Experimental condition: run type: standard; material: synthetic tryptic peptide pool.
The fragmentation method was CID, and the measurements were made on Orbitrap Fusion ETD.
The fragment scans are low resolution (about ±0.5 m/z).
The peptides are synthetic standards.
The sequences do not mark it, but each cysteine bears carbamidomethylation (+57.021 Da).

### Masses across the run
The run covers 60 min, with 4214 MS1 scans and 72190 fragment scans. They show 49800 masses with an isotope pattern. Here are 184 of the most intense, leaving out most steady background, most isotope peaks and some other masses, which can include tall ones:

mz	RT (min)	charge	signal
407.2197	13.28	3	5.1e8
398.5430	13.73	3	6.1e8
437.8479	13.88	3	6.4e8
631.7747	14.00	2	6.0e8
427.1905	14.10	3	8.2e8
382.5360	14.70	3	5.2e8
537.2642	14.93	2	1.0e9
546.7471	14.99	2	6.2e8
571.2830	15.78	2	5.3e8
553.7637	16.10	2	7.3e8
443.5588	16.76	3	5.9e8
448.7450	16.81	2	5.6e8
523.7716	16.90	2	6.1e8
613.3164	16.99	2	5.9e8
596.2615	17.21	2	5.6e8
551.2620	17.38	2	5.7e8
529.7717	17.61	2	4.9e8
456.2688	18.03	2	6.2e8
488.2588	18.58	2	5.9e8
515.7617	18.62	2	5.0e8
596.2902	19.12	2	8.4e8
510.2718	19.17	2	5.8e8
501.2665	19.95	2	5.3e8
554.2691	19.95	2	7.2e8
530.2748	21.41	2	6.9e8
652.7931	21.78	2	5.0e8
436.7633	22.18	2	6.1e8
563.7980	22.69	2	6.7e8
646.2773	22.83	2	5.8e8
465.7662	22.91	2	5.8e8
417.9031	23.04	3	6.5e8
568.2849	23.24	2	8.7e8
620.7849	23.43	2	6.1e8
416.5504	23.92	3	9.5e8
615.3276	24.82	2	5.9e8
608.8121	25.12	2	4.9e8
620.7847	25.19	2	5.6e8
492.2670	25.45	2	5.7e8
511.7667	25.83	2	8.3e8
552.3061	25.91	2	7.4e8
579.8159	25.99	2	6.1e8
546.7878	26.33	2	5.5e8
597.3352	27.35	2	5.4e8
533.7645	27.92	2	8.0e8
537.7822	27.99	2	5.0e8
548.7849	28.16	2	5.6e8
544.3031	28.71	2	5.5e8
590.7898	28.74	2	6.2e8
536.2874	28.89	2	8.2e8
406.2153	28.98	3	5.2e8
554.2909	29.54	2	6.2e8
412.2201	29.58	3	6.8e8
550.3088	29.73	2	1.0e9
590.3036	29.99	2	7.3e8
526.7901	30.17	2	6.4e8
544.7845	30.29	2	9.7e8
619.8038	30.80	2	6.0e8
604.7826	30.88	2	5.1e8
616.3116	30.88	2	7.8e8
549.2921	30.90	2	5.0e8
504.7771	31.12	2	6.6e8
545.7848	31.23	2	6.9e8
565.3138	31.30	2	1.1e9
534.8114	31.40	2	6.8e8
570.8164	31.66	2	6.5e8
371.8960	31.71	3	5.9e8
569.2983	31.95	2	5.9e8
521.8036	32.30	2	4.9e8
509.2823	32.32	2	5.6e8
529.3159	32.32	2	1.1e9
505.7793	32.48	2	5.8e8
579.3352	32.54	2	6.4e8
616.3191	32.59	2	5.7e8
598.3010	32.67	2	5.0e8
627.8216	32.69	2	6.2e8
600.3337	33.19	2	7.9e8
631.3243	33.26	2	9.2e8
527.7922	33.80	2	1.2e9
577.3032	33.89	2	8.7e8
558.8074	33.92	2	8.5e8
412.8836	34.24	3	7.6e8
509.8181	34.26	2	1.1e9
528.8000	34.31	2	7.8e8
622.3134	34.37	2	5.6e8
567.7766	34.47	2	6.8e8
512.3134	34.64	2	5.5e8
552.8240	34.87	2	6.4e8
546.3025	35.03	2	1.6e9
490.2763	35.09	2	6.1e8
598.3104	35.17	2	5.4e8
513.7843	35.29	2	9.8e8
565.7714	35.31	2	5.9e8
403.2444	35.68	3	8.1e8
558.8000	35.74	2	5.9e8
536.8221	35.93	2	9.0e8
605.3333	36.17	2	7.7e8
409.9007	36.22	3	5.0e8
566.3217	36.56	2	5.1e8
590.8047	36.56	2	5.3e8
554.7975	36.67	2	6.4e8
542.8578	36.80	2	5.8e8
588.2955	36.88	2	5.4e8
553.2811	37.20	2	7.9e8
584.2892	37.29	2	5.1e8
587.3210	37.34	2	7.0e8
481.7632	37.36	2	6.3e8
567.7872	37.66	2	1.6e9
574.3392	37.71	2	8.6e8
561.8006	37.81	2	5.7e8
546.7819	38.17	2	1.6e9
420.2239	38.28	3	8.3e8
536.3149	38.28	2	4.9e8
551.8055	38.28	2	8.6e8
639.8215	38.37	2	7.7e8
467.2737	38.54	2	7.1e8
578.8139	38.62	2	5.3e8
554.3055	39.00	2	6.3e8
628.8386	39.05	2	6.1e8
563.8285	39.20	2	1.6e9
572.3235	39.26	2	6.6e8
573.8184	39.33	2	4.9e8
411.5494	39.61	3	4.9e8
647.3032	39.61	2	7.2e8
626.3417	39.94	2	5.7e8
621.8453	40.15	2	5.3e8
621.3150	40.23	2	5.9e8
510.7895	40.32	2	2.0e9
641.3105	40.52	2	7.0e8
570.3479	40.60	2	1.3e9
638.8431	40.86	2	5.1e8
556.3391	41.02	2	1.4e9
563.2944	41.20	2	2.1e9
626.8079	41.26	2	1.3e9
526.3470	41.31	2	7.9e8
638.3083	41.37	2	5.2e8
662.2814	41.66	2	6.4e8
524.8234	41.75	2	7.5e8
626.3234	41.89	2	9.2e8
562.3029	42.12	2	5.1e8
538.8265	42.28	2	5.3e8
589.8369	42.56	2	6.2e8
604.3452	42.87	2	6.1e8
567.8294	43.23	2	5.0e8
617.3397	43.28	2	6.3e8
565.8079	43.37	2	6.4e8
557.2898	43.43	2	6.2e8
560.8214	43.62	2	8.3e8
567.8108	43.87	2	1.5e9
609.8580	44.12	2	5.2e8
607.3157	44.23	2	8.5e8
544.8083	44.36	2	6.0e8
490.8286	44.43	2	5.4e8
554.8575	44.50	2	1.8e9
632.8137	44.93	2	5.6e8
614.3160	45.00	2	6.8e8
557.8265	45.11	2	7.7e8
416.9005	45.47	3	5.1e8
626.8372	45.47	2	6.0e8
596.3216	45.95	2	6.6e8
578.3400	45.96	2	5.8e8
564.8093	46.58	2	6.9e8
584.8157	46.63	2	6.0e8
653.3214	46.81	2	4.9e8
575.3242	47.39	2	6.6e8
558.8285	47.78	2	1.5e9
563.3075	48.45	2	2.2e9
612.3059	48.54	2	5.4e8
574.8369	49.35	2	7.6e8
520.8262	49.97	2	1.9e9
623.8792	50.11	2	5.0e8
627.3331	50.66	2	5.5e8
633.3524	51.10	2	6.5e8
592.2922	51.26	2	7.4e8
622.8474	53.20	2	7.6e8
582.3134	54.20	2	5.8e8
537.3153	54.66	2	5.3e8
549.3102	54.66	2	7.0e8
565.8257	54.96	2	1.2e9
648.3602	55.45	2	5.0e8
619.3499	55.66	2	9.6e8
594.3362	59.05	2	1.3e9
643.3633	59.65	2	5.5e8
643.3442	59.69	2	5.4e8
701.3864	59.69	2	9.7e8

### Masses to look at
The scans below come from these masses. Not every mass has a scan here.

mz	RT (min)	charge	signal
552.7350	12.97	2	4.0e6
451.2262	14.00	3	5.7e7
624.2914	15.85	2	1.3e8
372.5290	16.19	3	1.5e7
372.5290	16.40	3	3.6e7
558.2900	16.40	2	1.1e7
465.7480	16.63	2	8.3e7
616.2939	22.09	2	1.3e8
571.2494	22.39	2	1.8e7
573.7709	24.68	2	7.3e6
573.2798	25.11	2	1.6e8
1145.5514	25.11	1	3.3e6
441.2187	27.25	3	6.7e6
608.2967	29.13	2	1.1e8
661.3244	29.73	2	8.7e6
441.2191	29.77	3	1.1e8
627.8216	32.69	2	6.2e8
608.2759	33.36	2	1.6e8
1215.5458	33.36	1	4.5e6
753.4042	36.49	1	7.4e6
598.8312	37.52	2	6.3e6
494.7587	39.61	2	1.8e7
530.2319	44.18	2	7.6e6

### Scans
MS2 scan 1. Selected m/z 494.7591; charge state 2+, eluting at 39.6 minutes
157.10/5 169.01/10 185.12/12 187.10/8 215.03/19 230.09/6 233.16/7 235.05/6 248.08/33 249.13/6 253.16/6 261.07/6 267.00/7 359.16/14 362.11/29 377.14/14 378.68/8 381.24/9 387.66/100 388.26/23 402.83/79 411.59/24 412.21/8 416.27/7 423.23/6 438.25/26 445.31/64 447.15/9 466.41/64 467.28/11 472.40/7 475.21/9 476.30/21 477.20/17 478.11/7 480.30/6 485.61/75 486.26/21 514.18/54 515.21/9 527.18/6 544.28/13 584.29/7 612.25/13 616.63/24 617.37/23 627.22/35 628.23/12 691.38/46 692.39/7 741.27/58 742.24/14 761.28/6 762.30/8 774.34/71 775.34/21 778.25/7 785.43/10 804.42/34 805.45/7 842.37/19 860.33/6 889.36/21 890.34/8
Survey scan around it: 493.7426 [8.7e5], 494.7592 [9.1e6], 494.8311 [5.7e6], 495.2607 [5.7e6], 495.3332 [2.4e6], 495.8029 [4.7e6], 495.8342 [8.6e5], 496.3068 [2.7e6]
Matched peaks: 248.08 = y2, 377.14 = y3, 514.18 = y4, 627.22 = y5, 774.34 = y6, 387.66 = y6 2+, 889.36 = y7, 445.31 = y7 2+, 215.03 = b2, 362.11 = b3, 475.21 = b4, 612.25 = b5, 741.27 = b6, 842.37 = b7, 230.09 = y2-H2O, 359.16 = y3-H2O, 378.68 = y6-H2O 2+, 187.10 = a2, 447.15 = a4, 584.29 = a5, 485.61 = precursor-H2O 2+, 515.21 = y4 13C, 628.23 = y5 13C, 742.24 = b6 13C, 775.34 = y6 13C, 890.34 = y7 13C
Call: VDFLHETK (secure)

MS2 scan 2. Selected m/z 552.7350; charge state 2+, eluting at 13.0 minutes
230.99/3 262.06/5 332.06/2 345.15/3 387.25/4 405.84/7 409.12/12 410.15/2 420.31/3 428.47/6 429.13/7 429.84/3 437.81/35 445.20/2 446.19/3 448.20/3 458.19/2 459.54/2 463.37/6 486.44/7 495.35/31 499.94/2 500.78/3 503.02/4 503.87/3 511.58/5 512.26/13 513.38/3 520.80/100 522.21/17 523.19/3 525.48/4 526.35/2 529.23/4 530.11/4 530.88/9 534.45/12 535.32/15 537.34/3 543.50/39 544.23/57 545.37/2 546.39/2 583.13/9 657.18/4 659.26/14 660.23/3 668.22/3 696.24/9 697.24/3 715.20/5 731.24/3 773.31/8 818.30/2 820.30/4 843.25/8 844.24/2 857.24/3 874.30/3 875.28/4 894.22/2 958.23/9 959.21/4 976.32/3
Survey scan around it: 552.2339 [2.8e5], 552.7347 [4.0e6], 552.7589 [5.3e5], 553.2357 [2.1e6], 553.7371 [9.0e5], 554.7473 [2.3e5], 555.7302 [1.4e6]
Matched peaks: 262.06 = y2, 409.12 = y3, 522.21 = y4, 659.26 = y5, 773.31 = y6, 874.30 = y7, 437.81 = y7 2+, 495.35 = y8 2+, 230.99 = b2, 332.06 = b3, 446.19 = b4, 583.13 = b5, 696.24 = b6, 843.25 = b7, 958.23 = b8, 668.22 = a6, 543.50 = precursor-H2O 2+, 410.15 = y3 13C, 523.19 = y4 13C, 660.23 = y5 13C, 697.24 = b6 13C, 844.24 = b7 13C, 959.21 = b8 13C
Call: DDTNHIM(ox)DK (secure)

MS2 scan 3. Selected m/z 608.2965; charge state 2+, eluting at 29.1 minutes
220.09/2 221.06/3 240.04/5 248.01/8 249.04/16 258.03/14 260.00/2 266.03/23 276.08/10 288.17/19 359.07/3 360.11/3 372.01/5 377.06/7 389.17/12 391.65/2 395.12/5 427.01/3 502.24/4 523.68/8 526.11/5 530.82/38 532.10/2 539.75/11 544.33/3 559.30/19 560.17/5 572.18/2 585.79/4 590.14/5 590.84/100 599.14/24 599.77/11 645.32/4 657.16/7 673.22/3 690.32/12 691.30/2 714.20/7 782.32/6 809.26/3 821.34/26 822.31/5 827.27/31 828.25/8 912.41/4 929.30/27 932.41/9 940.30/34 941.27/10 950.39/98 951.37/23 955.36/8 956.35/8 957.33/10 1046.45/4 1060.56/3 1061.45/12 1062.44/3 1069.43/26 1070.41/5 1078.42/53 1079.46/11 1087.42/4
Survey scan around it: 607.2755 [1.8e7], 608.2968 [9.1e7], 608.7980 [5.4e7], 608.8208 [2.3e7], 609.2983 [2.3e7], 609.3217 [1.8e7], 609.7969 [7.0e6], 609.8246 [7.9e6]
Matched peaks: 276.08 = y2, 389.17 = y3, 502.24 = y4, 559.30 = y5, 690.32 = y6, 821.34 = y7, 950.39 = y8, 1078.42 = y9, 539.75 = y9 2+, 266.03 = b2, 395.12 = b3, 526.11 = b4, 657.16 = b5, 714.20 = b6, 827.27 = b7, 940.30 = b8, 1069.43 = b9, 258.03 = y2-H2O, 673.22 = y6-NH3, 932.41 = y8-H2O, 1061.45 = y9-NH3, 530.82 = y9-H2O 2+, 248.01 = b2-H2O, 249.04 = b2-NH3, 377.06 = b3-H2O, 809.26 = b7-H2O, 912.41 = a8, 599.14 = precursor-H2O 2+, 560.17 = y5 13C, 691.30 = y6 13C, 822.31 = y7 13C, 828.25 = b7 13C, 941.27 = b8 13C, 951.37 = y8 13C, 1062.44 = y9-NH3 13C, 1070.41 = b9 13C, 1079.46 = y9 13C
Call: HQEMMGLIEK (secure)

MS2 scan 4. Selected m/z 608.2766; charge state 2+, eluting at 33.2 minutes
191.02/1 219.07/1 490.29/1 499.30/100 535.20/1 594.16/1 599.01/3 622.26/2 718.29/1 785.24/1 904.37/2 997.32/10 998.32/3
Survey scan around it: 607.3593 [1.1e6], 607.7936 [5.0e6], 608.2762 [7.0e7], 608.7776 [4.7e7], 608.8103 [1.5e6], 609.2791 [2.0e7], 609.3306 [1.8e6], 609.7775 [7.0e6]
Matched peaks: 535.20 = y4, 997.32 = y8, 499.30 = y8 2+, 219.07 = b2, 594.16 = b5, 191.02 = a2, 599.01 = precursor-H2O 2+, 998.32 = y8 13C
Call: AFPDYSSCLR (probable)

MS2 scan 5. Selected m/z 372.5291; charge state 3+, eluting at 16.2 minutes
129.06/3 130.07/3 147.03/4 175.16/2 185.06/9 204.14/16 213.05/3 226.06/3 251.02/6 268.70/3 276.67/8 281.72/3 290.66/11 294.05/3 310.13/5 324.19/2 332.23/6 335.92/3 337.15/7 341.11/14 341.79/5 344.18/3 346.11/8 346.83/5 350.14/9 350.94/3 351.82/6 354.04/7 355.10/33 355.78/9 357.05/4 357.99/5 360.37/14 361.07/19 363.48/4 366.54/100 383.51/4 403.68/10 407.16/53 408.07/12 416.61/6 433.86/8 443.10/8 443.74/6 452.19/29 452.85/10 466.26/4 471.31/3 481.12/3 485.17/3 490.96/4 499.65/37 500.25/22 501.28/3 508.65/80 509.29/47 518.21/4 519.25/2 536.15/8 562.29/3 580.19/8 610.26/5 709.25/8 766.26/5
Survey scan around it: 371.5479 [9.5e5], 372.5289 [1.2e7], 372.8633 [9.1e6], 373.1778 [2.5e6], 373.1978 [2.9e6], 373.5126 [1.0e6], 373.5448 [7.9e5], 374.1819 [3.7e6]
Matched peaks: 407.16 = y3, 204.14 = y3 2+, 536.15 = y4, 268.70 = y4 2+, 766.26 = y6, 452.19 = y7 2+, 508.65 = y8 2+, 213.05 = b2, 350.14 = b3, 580.19 = b5, 290.66 = b5 2+, 709.25 = b6, 355.10 = b6 2+, 499.65 = y8-H2O 2+, 185.06 = a2, 366.54 = precursor-H2O 3+, 350.94 = b3 13C, 408.07 = y3 13C
Call: VIHTEEKPY (probable) / VIHTEEPKY (outside chance)
The peaks leave doubt about the order of one residue pair.

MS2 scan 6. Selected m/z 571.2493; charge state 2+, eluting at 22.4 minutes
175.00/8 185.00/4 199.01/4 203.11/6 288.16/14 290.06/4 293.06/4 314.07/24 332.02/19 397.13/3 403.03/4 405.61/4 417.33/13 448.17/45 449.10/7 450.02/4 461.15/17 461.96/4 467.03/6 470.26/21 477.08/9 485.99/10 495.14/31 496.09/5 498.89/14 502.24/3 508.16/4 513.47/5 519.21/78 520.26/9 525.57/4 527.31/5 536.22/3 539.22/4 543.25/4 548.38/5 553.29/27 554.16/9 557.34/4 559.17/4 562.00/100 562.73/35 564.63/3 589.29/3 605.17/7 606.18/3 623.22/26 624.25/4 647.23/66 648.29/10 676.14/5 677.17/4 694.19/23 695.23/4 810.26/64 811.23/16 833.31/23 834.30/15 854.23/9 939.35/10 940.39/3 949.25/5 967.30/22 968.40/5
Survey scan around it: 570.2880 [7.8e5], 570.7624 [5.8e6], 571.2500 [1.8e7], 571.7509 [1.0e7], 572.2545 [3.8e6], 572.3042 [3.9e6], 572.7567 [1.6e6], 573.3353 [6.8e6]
Matched peaks: 288.16 = y2, 448.17 = y3, 519.21 = y4, 647.23 = y5, 810.26 = y6, 405.61 = y6 2+, 939.35 = y7, 470.26 = y7 2+, 203.11 = b2, 332.02 = b3, 495.14 = b4, 623.22 = b5, 694.19 = b6, 854.23 = b7, 967.30 = b8, 502.24 = y4-NH3, 461.15 = y7-H2O 2+, 185.00 = b2-H2O, 314.07 = b3-H2O, 477.08 = b4-H2O, 605.17 = b5-H2O, 676.14 = b6-H2O, 949.25 = b8-H2O, 175.00 = y1 or a2, 562.00 = precursor-H2O 2+, 449.10 = y3 13C, 496.09 = b4 13C, 520.26 = y4 13C, 624.25 = b5 13C, 648.29 = y5 13C, 695.23 = b6 13C, 811.23 = y6 13C, 940.39 = y7 13C, 968.40 = b8 13C
Call: DSEYQACLR (secure)

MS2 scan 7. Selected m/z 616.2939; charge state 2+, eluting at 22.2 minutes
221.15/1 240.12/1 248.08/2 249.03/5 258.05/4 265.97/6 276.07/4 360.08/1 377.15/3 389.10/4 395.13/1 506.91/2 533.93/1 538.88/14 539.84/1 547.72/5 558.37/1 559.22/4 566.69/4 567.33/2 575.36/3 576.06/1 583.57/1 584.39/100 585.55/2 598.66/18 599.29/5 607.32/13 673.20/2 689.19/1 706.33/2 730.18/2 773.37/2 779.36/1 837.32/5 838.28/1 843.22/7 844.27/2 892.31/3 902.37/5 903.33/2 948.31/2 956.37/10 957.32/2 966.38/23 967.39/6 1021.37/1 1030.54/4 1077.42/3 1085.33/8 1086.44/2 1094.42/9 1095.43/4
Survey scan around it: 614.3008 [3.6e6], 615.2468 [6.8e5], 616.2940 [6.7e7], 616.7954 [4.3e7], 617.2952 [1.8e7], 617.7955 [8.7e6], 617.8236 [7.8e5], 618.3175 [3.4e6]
Against scan 3, this peptide measures about 15.99 Da heavier. Shared peaks include that scan's b2, y2, y3 and y5. Moved by the same mass: that scan's b6 to 730.18, b7 to 843.22, b8 to 956.37, b9 to 1085.33, y6 to 706.33.
Matched peaks: 276.07 = y2, 389.10 = y3, 559.22 = y5, 706.33 = y6, 837.32 = y7, 966.38 = y8, 1094.42 = y9, 547.72 = y9 2+, 265.97 = b2, 730.18 = b6, 843.22 = b7, 956.37 = b8, 1085.33 = b9, 258.05 = y2-H2O, 1077.42 = y9-NH3, 538.88 = y9-H2O 2+, 249.03 = b2-NH3, 377.15 = b3-H2O, 607.32 = precursor-H2O 2+, 838.28 = y7 13C, 844.27 = b7 13C, 957.32 = b8 13C, 967.39 = y8 13C, 1086.44 = b9 13C, 1095.43 = y9 13C
Call: HQEMM(ox)GLIEK (probable)

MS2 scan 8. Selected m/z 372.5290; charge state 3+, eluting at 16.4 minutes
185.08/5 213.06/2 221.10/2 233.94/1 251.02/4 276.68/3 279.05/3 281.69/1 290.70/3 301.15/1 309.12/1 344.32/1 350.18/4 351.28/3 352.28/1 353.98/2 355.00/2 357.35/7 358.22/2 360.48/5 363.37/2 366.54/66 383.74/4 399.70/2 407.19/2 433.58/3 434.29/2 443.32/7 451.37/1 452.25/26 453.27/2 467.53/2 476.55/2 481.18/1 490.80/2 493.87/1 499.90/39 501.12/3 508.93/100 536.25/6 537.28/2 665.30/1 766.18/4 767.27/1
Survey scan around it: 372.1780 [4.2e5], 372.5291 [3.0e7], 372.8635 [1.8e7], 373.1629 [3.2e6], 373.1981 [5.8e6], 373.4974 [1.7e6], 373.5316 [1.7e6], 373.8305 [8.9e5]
Same precursor as scan 5 and at about the same time. Recurring here: that scan's b3, b5 2+, y4, y6, y7 2+ and y8 2+.
Matched peaks: 279.05 = y2, 536.25 = y4, 766.18 = y6, 383.74 = y6 2+, 452.25 = y7 2+, 508.93 = y8 2+, 350.18 = b3, 290.70 = b5 2+, 499.90 = y8-H2O 2+, 185.08 = a2, 366.54 = precursor-H2O 3+, 537.28 = y4 13C, 767.27 = y6 13C
Call: VIHTEEKPY (secure)

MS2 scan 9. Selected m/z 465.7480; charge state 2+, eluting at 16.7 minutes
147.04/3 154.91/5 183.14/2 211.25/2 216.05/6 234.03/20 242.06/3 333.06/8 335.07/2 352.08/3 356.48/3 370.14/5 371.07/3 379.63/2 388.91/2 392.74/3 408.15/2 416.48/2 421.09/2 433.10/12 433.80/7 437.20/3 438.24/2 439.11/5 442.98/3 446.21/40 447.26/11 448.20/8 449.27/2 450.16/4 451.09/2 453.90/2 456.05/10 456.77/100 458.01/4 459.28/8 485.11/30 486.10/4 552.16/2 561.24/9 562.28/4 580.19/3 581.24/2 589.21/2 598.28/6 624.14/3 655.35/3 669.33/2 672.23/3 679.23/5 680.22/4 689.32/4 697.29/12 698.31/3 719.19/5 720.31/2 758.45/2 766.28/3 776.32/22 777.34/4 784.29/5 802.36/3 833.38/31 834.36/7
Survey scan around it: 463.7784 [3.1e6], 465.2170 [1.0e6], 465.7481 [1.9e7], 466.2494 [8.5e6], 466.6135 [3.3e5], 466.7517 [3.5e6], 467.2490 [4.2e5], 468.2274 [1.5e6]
Matched peaks: 147.04 = y1, 234.03 = y2, 333.06 = y3, 446.21 = y4, 561.24 = y5, 689.32 = y6, 776.32 = y7, 833.38 = y8, 154.91 = b2, 242.06 = b3, 370.14 = b4, 485.11 = b5, 598.28 = b6, 697.29 = b7, 784.29 = b8, 216.05 = y2-H2O, 672.23 = y6-NH3, 352.08 = b4-H2O, 580.19 = b6-H2O, 679.23 = b7-H2O, 766.28 = b8-H2O, 456.77 = precursor-H2O 2+, 447.26 = y4 13C, 486.10 = b5 13C, 562.28 = y5 13C, 698.31 = b7 13C, 777.34 = y7 13C, 834.36 = y8 13C
Call: PGSQDLVSK (secure)

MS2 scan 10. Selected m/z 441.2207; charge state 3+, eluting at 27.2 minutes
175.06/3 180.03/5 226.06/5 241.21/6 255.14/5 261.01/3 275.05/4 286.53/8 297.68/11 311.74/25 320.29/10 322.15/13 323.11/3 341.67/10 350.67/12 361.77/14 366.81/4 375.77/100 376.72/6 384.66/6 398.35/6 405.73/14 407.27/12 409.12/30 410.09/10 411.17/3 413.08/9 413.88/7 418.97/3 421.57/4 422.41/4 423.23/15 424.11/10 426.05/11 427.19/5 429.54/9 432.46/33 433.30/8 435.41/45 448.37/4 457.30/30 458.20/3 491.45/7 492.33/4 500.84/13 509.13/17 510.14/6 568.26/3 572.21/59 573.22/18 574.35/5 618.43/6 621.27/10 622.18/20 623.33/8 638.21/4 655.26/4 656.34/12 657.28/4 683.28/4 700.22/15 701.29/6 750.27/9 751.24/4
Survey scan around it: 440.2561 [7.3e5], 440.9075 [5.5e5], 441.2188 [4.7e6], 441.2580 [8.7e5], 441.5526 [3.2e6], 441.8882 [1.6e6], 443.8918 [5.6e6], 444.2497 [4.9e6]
Matched peaks: 175.06 = y1, 322.15 = y2, 409.12 = y3, 572.21 = y4, 700.22 = y5, 350.67 = y5 2+, 407.27 = y6 2+, 275.05 = b2, 509.13 = b4, 622.18 = b5, 311.74 = b5 2+, 750.27 = b6, 375.77 = b6 2+, 457.30 = b7 2+, 500.84 = b8 2+, 341.67 = y5-H2O 2+, 435.41 = precursor-H2O 3+, 410.09 = y3 13C, 510.14 = b4 13C, 573.22 = y4 13C, 623.33 = b5 13C, 701.29 = y5 13C, 751.24 = b6 13C
Call: HHSFLQYSFR (secure)

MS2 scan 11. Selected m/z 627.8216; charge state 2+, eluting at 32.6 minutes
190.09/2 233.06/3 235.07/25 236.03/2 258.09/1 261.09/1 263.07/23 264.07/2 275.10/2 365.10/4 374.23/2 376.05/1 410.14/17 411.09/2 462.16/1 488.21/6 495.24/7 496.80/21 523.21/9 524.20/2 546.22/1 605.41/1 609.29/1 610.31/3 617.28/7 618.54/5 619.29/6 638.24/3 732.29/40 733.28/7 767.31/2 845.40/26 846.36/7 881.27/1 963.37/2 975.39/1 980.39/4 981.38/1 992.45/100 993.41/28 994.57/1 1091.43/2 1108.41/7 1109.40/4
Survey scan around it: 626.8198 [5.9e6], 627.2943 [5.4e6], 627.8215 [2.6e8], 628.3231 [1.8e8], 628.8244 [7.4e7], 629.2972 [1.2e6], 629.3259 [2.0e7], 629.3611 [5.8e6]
Matched peaks: 275.10 = y2, 488.21 = y4, 617.28 = y5, 732.29 = y6, 845.40 = y7, 992.45 = y8, 496.80 = y8 2+, 263.07 = b2, 410.14 = b3, 523.21 = b4, 638.24 = b5, 767.31 = b6, 980.39 = b8, 1108.41 = b9, 235.07 = a2, 495.24 = a4, 610.31 = a5, 411.09 = b3 13C, 524.20 = b4 13C, 733.28 = y6 13C, 846.36 = y7 13C, 981.38 = b8 13C, 993.41 = y8 13C, 1109.40 = b9 13C
Call: YVFIDENVQK (secure)

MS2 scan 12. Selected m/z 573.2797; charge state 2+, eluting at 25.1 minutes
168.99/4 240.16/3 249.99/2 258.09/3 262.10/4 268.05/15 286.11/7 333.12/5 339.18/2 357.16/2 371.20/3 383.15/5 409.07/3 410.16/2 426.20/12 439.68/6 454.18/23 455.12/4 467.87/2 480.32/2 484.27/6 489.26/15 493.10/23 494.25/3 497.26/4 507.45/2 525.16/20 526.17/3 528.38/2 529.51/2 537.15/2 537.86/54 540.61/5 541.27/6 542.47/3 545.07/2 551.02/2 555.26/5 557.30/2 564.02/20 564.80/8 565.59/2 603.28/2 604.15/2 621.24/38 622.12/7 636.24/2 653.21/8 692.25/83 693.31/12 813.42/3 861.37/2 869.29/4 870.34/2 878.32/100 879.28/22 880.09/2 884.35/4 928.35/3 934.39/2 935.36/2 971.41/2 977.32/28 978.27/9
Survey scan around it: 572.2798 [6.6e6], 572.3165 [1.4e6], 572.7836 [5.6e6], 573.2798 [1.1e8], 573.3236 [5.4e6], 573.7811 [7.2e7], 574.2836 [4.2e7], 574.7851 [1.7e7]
Matched peaks: 262.10 = y2, 333.12 = y3, 493.10 = y4, 621.24 = y5, 692.25 = y6, 878.32 = y7, 439.68 = y7 2+, 977.32 = y8, 489.26 = y8 2+, 537.86 = y9 2+, 168.99 = b2, 268.05 = b3, 454.18 = b4, 525.16 = b5, 653.21 = b6, 813.42 = b7, 884.35 = b8, 971.41 = b9, 604.15 = y5-NH3, 249.99 = b3-H2O, 636.24 = b6-NH3, 240.16 = a3, 426.20 = a4, 564.02 = precursor-H2O 2+, 455.12 = b4 13C, 494.25 = y4 13C, 526.17 = b5 13C, 622.12 = y5 13C, 693.31 = y6 13C, 879.28 = y7 13C, 978.27 = y8 13C
Call: APVWAQCASR (secure)

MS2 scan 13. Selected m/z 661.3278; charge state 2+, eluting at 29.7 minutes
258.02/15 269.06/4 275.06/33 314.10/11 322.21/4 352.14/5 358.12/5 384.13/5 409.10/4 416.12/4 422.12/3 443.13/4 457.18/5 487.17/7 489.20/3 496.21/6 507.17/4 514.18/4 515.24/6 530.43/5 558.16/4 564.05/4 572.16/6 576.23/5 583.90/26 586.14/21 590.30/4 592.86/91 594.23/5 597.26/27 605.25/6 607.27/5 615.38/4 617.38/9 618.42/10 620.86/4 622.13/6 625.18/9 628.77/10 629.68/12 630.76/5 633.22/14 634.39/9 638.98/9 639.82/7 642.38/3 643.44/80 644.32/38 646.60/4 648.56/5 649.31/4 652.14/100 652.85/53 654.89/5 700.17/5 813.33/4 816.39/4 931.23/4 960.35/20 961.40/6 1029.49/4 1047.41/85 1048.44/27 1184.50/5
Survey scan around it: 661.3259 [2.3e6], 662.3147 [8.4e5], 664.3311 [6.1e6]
The same neutral mass as scan 10, at another charge, but 2 min later. Recurring here: that scan's b2, b5, y2, y3, y4 and y5.
Matched peaks: 322.21 = y2, 409.10 = y3, 572.16 = y4, 700.17 = y5, 813.33 = y6, 960.35 = y7, 1047.41 = y8, 1184.50 = y9, 592.86 = y9 2+, 275.06 = b2, 622.13 = b5, 1029.49 = y8-H2O, 583.90 = y9-H2O 2+, 258.02 = b2-NH3, 594.23 = a5, 652.14 = precursor-H2O 2+, 961.40 = y7 13C, 1048.44 = y8 13C
Call: HHSFLQYSFR (secure)

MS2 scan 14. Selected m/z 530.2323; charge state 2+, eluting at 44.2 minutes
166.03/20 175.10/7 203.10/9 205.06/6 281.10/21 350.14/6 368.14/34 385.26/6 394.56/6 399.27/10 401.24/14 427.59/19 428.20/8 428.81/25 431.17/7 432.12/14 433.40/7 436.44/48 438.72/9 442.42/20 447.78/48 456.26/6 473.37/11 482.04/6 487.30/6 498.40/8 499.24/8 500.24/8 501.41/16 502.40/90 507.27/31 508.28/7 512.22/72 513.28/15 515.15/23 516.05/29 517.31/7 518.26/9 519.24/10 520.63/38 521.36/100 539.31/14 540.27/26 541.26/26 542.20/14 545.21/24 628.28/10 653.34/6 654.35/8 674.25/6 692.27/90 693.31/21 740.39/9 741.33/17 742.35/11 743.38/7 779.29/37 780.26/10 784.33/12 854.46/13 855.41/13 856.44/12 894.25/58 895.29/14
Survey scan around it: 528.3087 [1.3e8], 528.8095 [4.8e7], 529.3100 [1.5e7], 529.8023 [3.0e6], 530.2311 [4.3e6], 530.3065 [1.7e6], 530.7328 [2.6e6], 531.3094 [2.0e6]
Matched peaks: 166.03 = y1, 281.10 = y2, 368.14 = y3, 515.15 = y4, 628.28 = y5, 784.33 = y6, 432.12 = b3, 545.21 = b4, 692.27 = b5, 779.29 = b6, 894.25 = b7, 447.78 = b7 2+, 350.14 = y3-H2O, 674.25 = b5-H2O, 517.31 = a4, 521.36 = precursor-H2O 2+, 693.31 = b5 13C, 780.26 = b6 13C, 895.29 = b7 13C
Call: DCRLFSDF (secure)

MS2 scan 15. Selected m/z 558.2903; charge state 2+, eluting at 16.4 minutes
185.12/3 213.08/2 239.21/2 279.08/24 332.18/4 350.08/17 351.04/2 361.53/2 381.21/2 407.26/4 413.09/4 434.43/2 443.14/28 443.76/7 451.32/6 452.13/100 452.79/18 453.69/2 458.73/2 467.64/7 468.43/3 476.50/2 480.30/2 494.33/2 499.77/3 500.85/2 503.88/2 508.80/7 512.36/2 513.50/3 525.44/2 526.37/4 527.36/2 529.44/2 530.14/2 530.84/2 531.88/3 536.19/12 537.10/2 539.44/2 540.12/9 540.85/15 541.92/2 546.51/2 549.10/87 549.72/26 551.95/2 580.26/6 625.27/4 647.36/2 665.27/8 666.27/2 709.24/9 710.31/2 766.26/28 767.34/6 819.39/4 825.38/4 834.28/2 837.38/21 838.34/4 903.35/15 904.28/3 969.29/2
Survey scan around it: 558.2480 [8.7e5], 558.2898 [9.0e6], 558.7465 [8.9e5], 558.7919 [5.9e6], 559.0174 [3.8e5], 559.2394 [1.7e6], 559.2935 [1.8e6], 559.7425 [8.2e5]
The same neutral mass as scan 5, in a different charge state and at about the same time. Shared peaks include that scan's b3, b5, b6, y3, y4, y6, y7 2+ and y8 2+.
Matched peaks: 279.08 = y2, 407.26 = y3, 536.19 = y4, 665.27 = y5, 766.26 = y6, 903.35 = y7, 452.13 = y7 2+, 508.80 = y8 2+, 213.08 = b2, 350.08 = b3, 451.32 = b4, 580.26 = b5, 709.24 = b6, 837.38 = b7, 443.14 = y7-H2O 2+, 332.18 = b3-H2O, 819.39 = b7-H2O, 185.12 = a2, 549.10 = precursor-H2O 2+, 351.04 = b3 13C, 537.10 = y4 13C, 666.27 = y5 13C, 710.31 = b6 13C, 767.34 = y6 13C, 838.34 = b7 13C, 904.28 = y7 13C
Call: VIHTEEKPY (secure)

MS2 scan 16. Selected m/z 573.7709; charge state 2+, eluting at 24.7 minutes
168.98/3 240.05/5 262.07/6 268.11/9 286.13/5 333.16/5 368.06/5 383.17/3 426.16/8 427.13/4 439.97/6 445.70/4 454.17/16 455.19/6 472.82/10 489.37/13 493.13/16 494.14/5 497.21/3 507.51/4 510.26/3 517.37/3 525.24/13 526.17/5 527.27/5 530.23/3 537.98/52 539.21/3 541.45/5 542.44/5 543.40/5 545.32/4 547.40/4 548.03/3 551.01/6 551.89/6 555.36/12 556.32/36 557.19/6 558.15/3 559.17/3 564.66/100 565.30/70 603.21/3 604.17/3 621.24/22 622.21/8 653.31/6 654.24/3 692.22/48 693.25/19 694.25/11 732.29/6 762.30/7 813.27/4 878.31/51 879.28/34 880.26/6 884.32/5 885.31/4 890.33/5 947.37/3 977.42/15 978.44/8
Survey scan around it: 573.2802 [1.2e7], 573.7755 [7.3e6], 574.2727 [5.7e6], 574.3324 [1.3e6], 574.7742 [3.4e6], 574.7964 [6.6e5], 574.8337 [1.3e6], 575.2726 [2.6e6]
Matched peaks: 262.07 = y2, 333.16 = y3, 493.13 = y4, 621.24 = y5, 692.22 = y6, 878.31 = y7, 977.42 = y8, 489.37 = y8 2+, 537.98 = y9 2+, 168.98 = b2, 268.11 = b3, 454.17 = b4, 525.24 = b5, 653.31 = b6, 813.27 = b7, 884.32 = b8, 603.21 = y5-H2O, 604.17 = y5-NH3, 240.05 = a3, 426.16 = a4, 497.21 = a5, 564.66 = precursor-H2O 2+, 455.19 = b4 13C, 494.14 = y4 13C, 526.17 = b5 13C, 622.21 = y5 13C, 654.24 = b6 13C, 693.25 = y6 13C, 879.28 = y7 13C, 885.31 = b8 13C, 978.44 = y8 13C
Call: APVWAQCASR isolated at M+1 (favoured) / APVWAQ(deam)CASR (outside chance)
Either deamidation, or the instrument picked a heavier isotope.

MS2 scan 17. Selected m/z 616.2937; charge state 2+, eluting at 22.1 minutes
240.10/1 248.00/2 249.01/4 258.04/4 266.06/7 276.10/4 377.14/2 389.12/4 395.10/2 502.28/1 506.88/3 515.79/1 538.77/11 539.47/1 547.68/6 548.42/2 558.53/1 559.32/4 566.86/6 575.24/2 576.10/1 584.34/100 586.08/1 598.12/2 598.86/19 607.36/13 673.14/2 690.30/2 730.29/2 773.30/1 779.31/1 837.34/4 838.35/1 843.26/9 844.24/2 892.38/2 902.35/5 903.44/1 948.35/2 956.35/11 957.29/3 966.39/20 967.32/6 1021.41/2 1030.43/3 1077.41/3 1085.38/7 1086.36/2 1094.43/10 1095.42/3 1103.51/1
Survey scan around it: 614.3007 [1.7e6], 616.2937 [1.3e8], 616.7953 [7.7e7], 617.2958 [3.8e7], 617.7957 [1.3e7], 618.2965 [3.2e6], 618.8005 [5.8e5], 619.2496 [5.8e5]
Same precursor as scan 7 and at about the same time. A modification may sit on another residue here, which would move the fragments between the two sites. The peaks in common include that scan's b9, y2, y3, y5, y7, y8, y9 and y9 2+.
Matched peaks: 276.10 = y2, 389.12 = y3, 502.28 = y4, 559.32 = y5, 690.30 = y6, 837.34 = y7, 966.39 = y8, 1094.43 = y9, 547.68 = y9 2+, 266.06 = b2, 843.26 = b7, 956.35 = b8, 1085.38 = b9, 258.04 = y2-H2O, 1077.41 = y9-NH3, 538.77 = y9-H2O 2+, 249.01 = b2-NH3, 607.36 = precursor-H2O 2+, 838.35 = y7 13C, 844.24 = b7 13C, 957.29 = b8 13C, 967.32 = y8 13C, 1086.36 = b9 13C, 1095.42 = y9 13C
Call: HQEM(ox)MGLIEK (favoured) / HQEMM(ox)GLIEK (outside chance)
The doubt is over which residue is modified.

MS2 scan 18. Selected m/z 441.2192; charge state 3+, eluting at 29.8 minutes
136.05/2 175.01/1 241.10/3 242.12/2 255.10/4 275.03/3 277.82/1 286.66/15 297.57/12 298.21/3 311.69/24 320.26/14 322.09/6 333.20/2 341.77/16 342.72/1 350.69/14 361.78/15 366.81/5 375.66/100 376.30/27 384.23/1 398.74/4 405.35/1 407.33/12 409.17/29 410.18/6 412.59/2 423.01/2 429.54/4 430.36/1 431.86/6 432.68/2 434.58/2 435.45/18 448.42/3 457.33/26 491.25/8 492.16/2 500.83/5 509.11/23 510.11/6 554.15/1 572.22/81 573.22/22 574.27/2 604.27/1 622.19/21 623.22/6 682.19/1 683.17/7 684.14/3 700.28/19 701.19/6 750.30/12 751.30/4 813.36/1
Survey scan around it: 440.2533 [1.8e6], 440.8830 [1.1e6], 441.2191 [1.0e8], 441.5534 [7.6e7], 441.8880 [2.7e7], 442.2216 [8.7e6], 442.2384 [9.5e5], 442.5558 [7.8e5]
Same precursor as scan 10, but 3 min later. Recurring here: scan 10's b7 2+, b8 2+, y2, y3, y4, y5, y5 2+ and y6 2+.
Matched peaks: 322.09 = y2, 409.17 = y3, 572.22 = y4, 286.66 = y4 2+, 700.28 = y5, 350.69 = y5 2+, 813.36 = y6, 407.33 = y6 2+, 275.03 = b2, 509.11 = b4, 255.10 = b4 2+, 622.19 = b5, 311.69 = b5 2+, 750.30 = b6, 375.66 = b6 2+, 457.33 = b7 2+, 500.83 = b8 2+, 341.77 = y5-H2O 2+, 491.25 = b4-H2O, 435.45 = precursor-H2O 3+, 136.05 = imm. Y, 410.18 = y3 13C, 492.16 = b4-H2O 13C, 510.11 = b4 13C, 573.22 = y4 13C, 623.22 = b5 13C, 701.19 = y5 13C, 751.30 = b6 13C
Call: HHSFLQYSFR (secure)

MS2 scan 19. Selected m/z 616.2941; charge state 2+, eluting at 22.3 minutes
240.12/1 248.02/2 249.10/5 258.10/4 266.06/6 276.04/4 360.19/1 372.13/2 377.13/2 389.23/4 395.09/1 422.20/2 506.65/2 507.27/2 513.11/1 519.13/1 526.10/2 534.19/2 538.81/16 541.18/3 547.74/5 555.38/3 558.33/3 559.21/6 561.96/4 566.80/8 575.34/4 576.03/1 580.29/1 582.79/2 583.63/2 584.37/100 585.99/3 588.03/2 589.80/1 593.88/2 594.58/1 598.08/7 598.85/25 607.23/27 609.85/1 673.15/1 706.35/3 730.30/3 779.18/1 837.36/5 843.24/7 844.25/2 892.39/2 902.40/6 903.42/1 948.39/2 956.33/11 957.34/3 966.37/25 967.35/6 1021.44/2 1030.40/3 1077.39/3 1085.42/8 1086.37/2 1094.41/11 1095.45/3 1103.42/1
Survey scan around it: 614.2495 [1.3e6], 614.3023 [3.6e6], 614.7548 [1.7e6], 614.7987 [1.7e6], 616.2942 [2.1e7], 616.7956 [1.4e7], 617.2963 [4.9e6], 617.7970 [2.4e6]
Same precursor as scan 7 and at about the same time. Recurring here: that scan's y2, y3, y5, y6, y7, y8, y9 and y9 2+.
Matched peaks: 276.04 = y2, 389.23 = y3, 559.21 = y5, 706.35 = y6, 837.36 = y7, 966.37 = y8, 1094.41 = y9, 547.74 = y9 2+, 266.06 = b2, 673.15 = b5, 730.30 = b6, 843.24 = b7, 956.33 = b8, 1085.42 = b9, 258.10 = y2-H2O, 541.18 = y5-H2O, 948.39 = y8-H2O, 1077.39 = y9-NH3, 538.81 = y9-H2O 2+, 248.02 = b2-H2O, 249.10 = b2-NH3, 377.13 = b3-H2O, 607.23 = precursor-H2O 2+, 844.25 = b7 13C, 957.34 = b8 13C, 967.35 = y8 13C, 1086.37 = b9 13C, 1095.45 = y9 13C
Call: HQEMM(ox)GLIEK (secure)

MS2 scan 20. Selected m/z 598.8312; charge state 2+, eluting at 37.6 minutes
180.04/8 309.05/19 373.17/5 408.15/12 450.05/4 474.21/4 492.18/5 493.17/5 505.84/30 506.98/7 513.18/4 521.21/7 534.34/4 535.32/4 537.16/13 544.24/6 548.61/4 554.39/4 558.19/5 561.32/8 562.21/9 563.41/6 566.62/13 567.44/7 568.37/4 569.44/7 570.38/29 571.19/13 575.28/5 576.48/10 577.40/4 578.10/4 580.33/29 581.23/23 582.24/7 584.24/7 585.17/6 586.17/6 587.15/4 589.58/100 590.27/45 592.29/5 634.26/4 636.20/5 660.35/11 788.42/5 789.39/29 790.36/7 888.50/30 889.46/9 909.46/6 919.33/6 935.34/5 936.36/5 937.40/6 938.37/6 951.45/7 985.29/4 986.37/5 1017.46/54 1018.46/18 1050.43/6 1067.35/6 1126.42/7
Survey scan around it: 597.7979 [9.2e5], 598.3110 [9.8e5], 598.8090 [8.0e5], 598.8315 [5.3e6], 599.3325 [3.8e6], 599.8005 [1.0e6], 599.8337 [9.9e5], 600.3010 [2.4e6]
Matched peaks: 373.17 = y3, 474.21 = y4, 561.32 = y5, 660.35 = y6, 789.39 = y7, 888.50 = y8, 1017.46 = y9, 180.04 = b1, 309.05 = b2, 408.15 = b3, 537.16 = b4, 636.20 = b5, 937.40 = b8, 1050.43 = b9, 544.24 = y5-NH3, 919.33 = b8-H2O, 589.58 = precursor-H2O 2+, 790.36 = y7 13C, 889.46 = y8 13C, 1018.46 = y9 13C
Call: (ac)-HEVEVSTLLK (probable)

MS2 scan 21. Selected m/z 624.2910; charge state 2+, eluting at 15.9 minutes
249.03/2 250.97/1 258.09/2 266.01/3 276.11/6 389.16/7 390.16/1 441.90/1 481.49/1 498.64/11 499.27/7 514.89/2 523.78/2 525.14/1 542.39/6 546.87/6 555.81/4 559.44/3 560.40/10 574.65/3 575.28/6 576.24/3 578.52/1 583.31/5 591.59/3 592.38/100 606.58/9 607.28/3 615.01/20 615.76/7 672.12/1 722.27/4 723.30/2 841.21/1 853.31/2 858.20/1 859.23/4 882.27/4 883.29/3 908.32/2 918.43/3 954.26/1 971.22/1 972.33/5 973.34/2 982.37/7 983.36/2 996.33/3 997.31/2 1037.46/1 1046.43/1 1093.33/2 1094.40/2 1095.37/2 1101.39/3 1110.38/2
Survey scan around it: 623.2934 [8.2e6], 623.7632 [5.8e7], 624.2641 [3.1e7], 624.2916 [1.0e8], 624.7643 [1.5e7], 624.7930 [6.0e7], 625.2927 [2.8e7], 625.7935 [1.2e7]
Against scan 19, the neutral mass is about 15.99 Da heavier. Recurring here: that scan's b2, y2 and y3. Moved by the same mass: scan 19's b7 to 859.23, b8 to 972.33, b9 to 1101.39, y7 to 853.31, y8 to 982.37.
Matched peaks: 276.11 = y2, 389.16 = y3, 853.31 = y7, 982.37 = y8, 1110.38 = y9, 555.81 = y9 2+, 266.01 = b2, 859.23 = b7, 972.33 = b8, 1101.39 = b9, 258.09 = y2-H2O, 249.03 = b2-NH3, 525.14 = b4-NH3, 615.01 = precursor-H2O 2+, 390.16 = y3 13C, 973.34 = b8 13C, 983.36 = y8 13C
Call: HQEM(ox)M(ox)GLIEK (secure)

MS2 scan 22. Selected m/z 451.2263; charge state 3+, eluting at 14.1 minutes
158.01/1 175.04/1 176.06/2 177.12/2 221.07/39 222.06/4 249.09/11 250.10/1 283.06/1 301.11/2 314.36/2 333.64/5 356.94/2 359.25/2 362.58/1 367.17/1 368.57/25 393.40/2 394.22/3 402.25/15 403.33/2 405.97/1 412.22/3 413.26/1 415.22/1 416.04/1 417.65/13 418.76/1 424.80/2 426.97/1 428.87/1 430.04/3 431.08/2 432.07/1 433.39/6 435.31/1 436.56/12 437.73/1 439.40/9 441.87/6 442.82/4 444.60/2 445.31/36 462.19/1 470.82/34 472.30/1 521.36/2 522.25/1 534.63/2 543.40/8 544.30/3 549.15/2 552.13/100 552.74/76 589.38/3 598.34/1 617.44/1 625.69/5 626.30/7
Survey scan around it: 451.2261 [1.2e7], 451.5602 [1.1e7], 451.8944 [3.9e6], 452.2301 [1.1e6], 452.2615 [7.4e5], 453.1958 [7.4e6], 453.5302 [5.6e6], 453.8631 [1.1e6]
Matched peaks: 333.64 = y5 2+, 402.25 = y6 2+, 470.82 = y7 2+, 552.13 = y8 2+, 368.57 = y8 3+, 417.65 = y9 3+, 249.09 = b2, 412.22 = b3, 549.15 = b4, 589.38 = b9 2+, 221.07 = a2, 445.31 = precursor-H2O 3+
Call: TFYHHTSFRR (secure)

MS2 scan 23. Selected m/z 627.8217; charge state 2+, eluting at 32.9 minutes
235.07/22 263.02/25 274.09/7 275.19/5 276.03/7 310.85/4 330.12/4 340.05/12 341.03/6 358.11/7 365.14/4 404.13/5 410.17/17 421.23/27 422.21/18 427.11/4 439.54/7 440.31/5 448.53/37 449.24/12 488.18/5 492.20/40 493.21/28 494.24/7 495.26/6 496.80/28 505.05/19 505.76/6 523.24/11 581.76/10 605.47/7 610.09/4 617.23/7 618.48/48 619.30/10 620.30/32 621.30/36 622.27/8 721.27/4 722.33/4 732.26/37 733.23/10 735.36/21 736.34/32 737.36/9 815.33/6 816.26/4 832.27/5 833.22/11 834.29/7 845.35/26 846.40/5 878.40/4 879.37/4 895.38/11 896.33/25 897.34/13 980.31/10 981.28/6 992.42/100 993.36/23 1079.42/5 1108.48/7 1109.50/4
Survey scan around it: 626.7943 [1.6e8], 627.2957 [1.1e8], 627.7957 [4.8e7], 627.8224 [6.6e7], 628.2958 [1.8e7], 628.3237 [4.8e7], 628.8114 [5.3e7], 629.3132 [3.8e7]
The same precursor as scan 11 and at about the same time. Recurring here: that scan's b8, b9, y4, y5, y6, y7, y8 and y8 2+.
Matched peaks: 488.18 = y4, 617.23 = y5, 732.26 = y6, 845.35 = y7, 992.42 = y8, 496.80 = y8 2+, 263.02 = b2, 410.17 = b3, 523.24 = b4, 980.31 = b8, 1108.48 = b9, 620.30 = b5-H2O, 235.07 = a2, 618.48 = precursor-H2O 2+, 733.23 = y6 13C, 846.40 = y7 13C, 981.28 = b8 13C, 993.36 = y8 13C, 1109.50 = b9 13C
Call: YVFIDENVQK (secure)

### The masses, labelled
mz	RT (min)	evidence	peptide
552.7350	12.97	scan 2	DDTNHIM(ox)DK
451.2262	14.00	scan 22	TFYHHTSFRR
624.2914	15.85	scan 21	HQEM(ox)M(ox)GLIEK
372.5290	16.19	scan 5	VIHTEEKPY
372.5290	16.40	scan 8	VIHTEEKPY
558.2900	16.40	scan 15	VIHTEEKPY
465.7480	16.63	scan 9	PGSQDLVSK
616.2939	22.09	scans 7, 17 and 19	HQEMM(ox)GLIEK
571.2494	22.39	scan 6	DSEYQACLR
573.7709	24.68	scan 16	APVWAQCASR isolated at M+1 (uncertain)
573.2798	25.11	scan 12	APVWAQCASR
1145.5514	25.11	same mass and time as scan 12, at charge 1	APVWAQCASR
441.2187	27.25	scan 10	HHSFLQYSFR
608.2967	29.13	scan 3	HQEMMGLIEK
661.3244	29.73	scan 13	HHSFLQYSFR
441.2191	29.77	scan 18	HHSFLQYSFR
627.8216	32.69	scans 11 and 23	YVFIDENVQK
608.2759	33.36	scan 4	AFPDYSSCLR
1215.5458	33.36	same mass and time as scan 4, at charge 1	AFPDYSSCLR
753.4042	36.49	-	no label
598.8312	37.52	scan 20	(ac)-HEVEVSTLLK
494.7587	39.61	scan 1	VDFLHETK
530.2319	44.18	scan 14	DCRLFSDF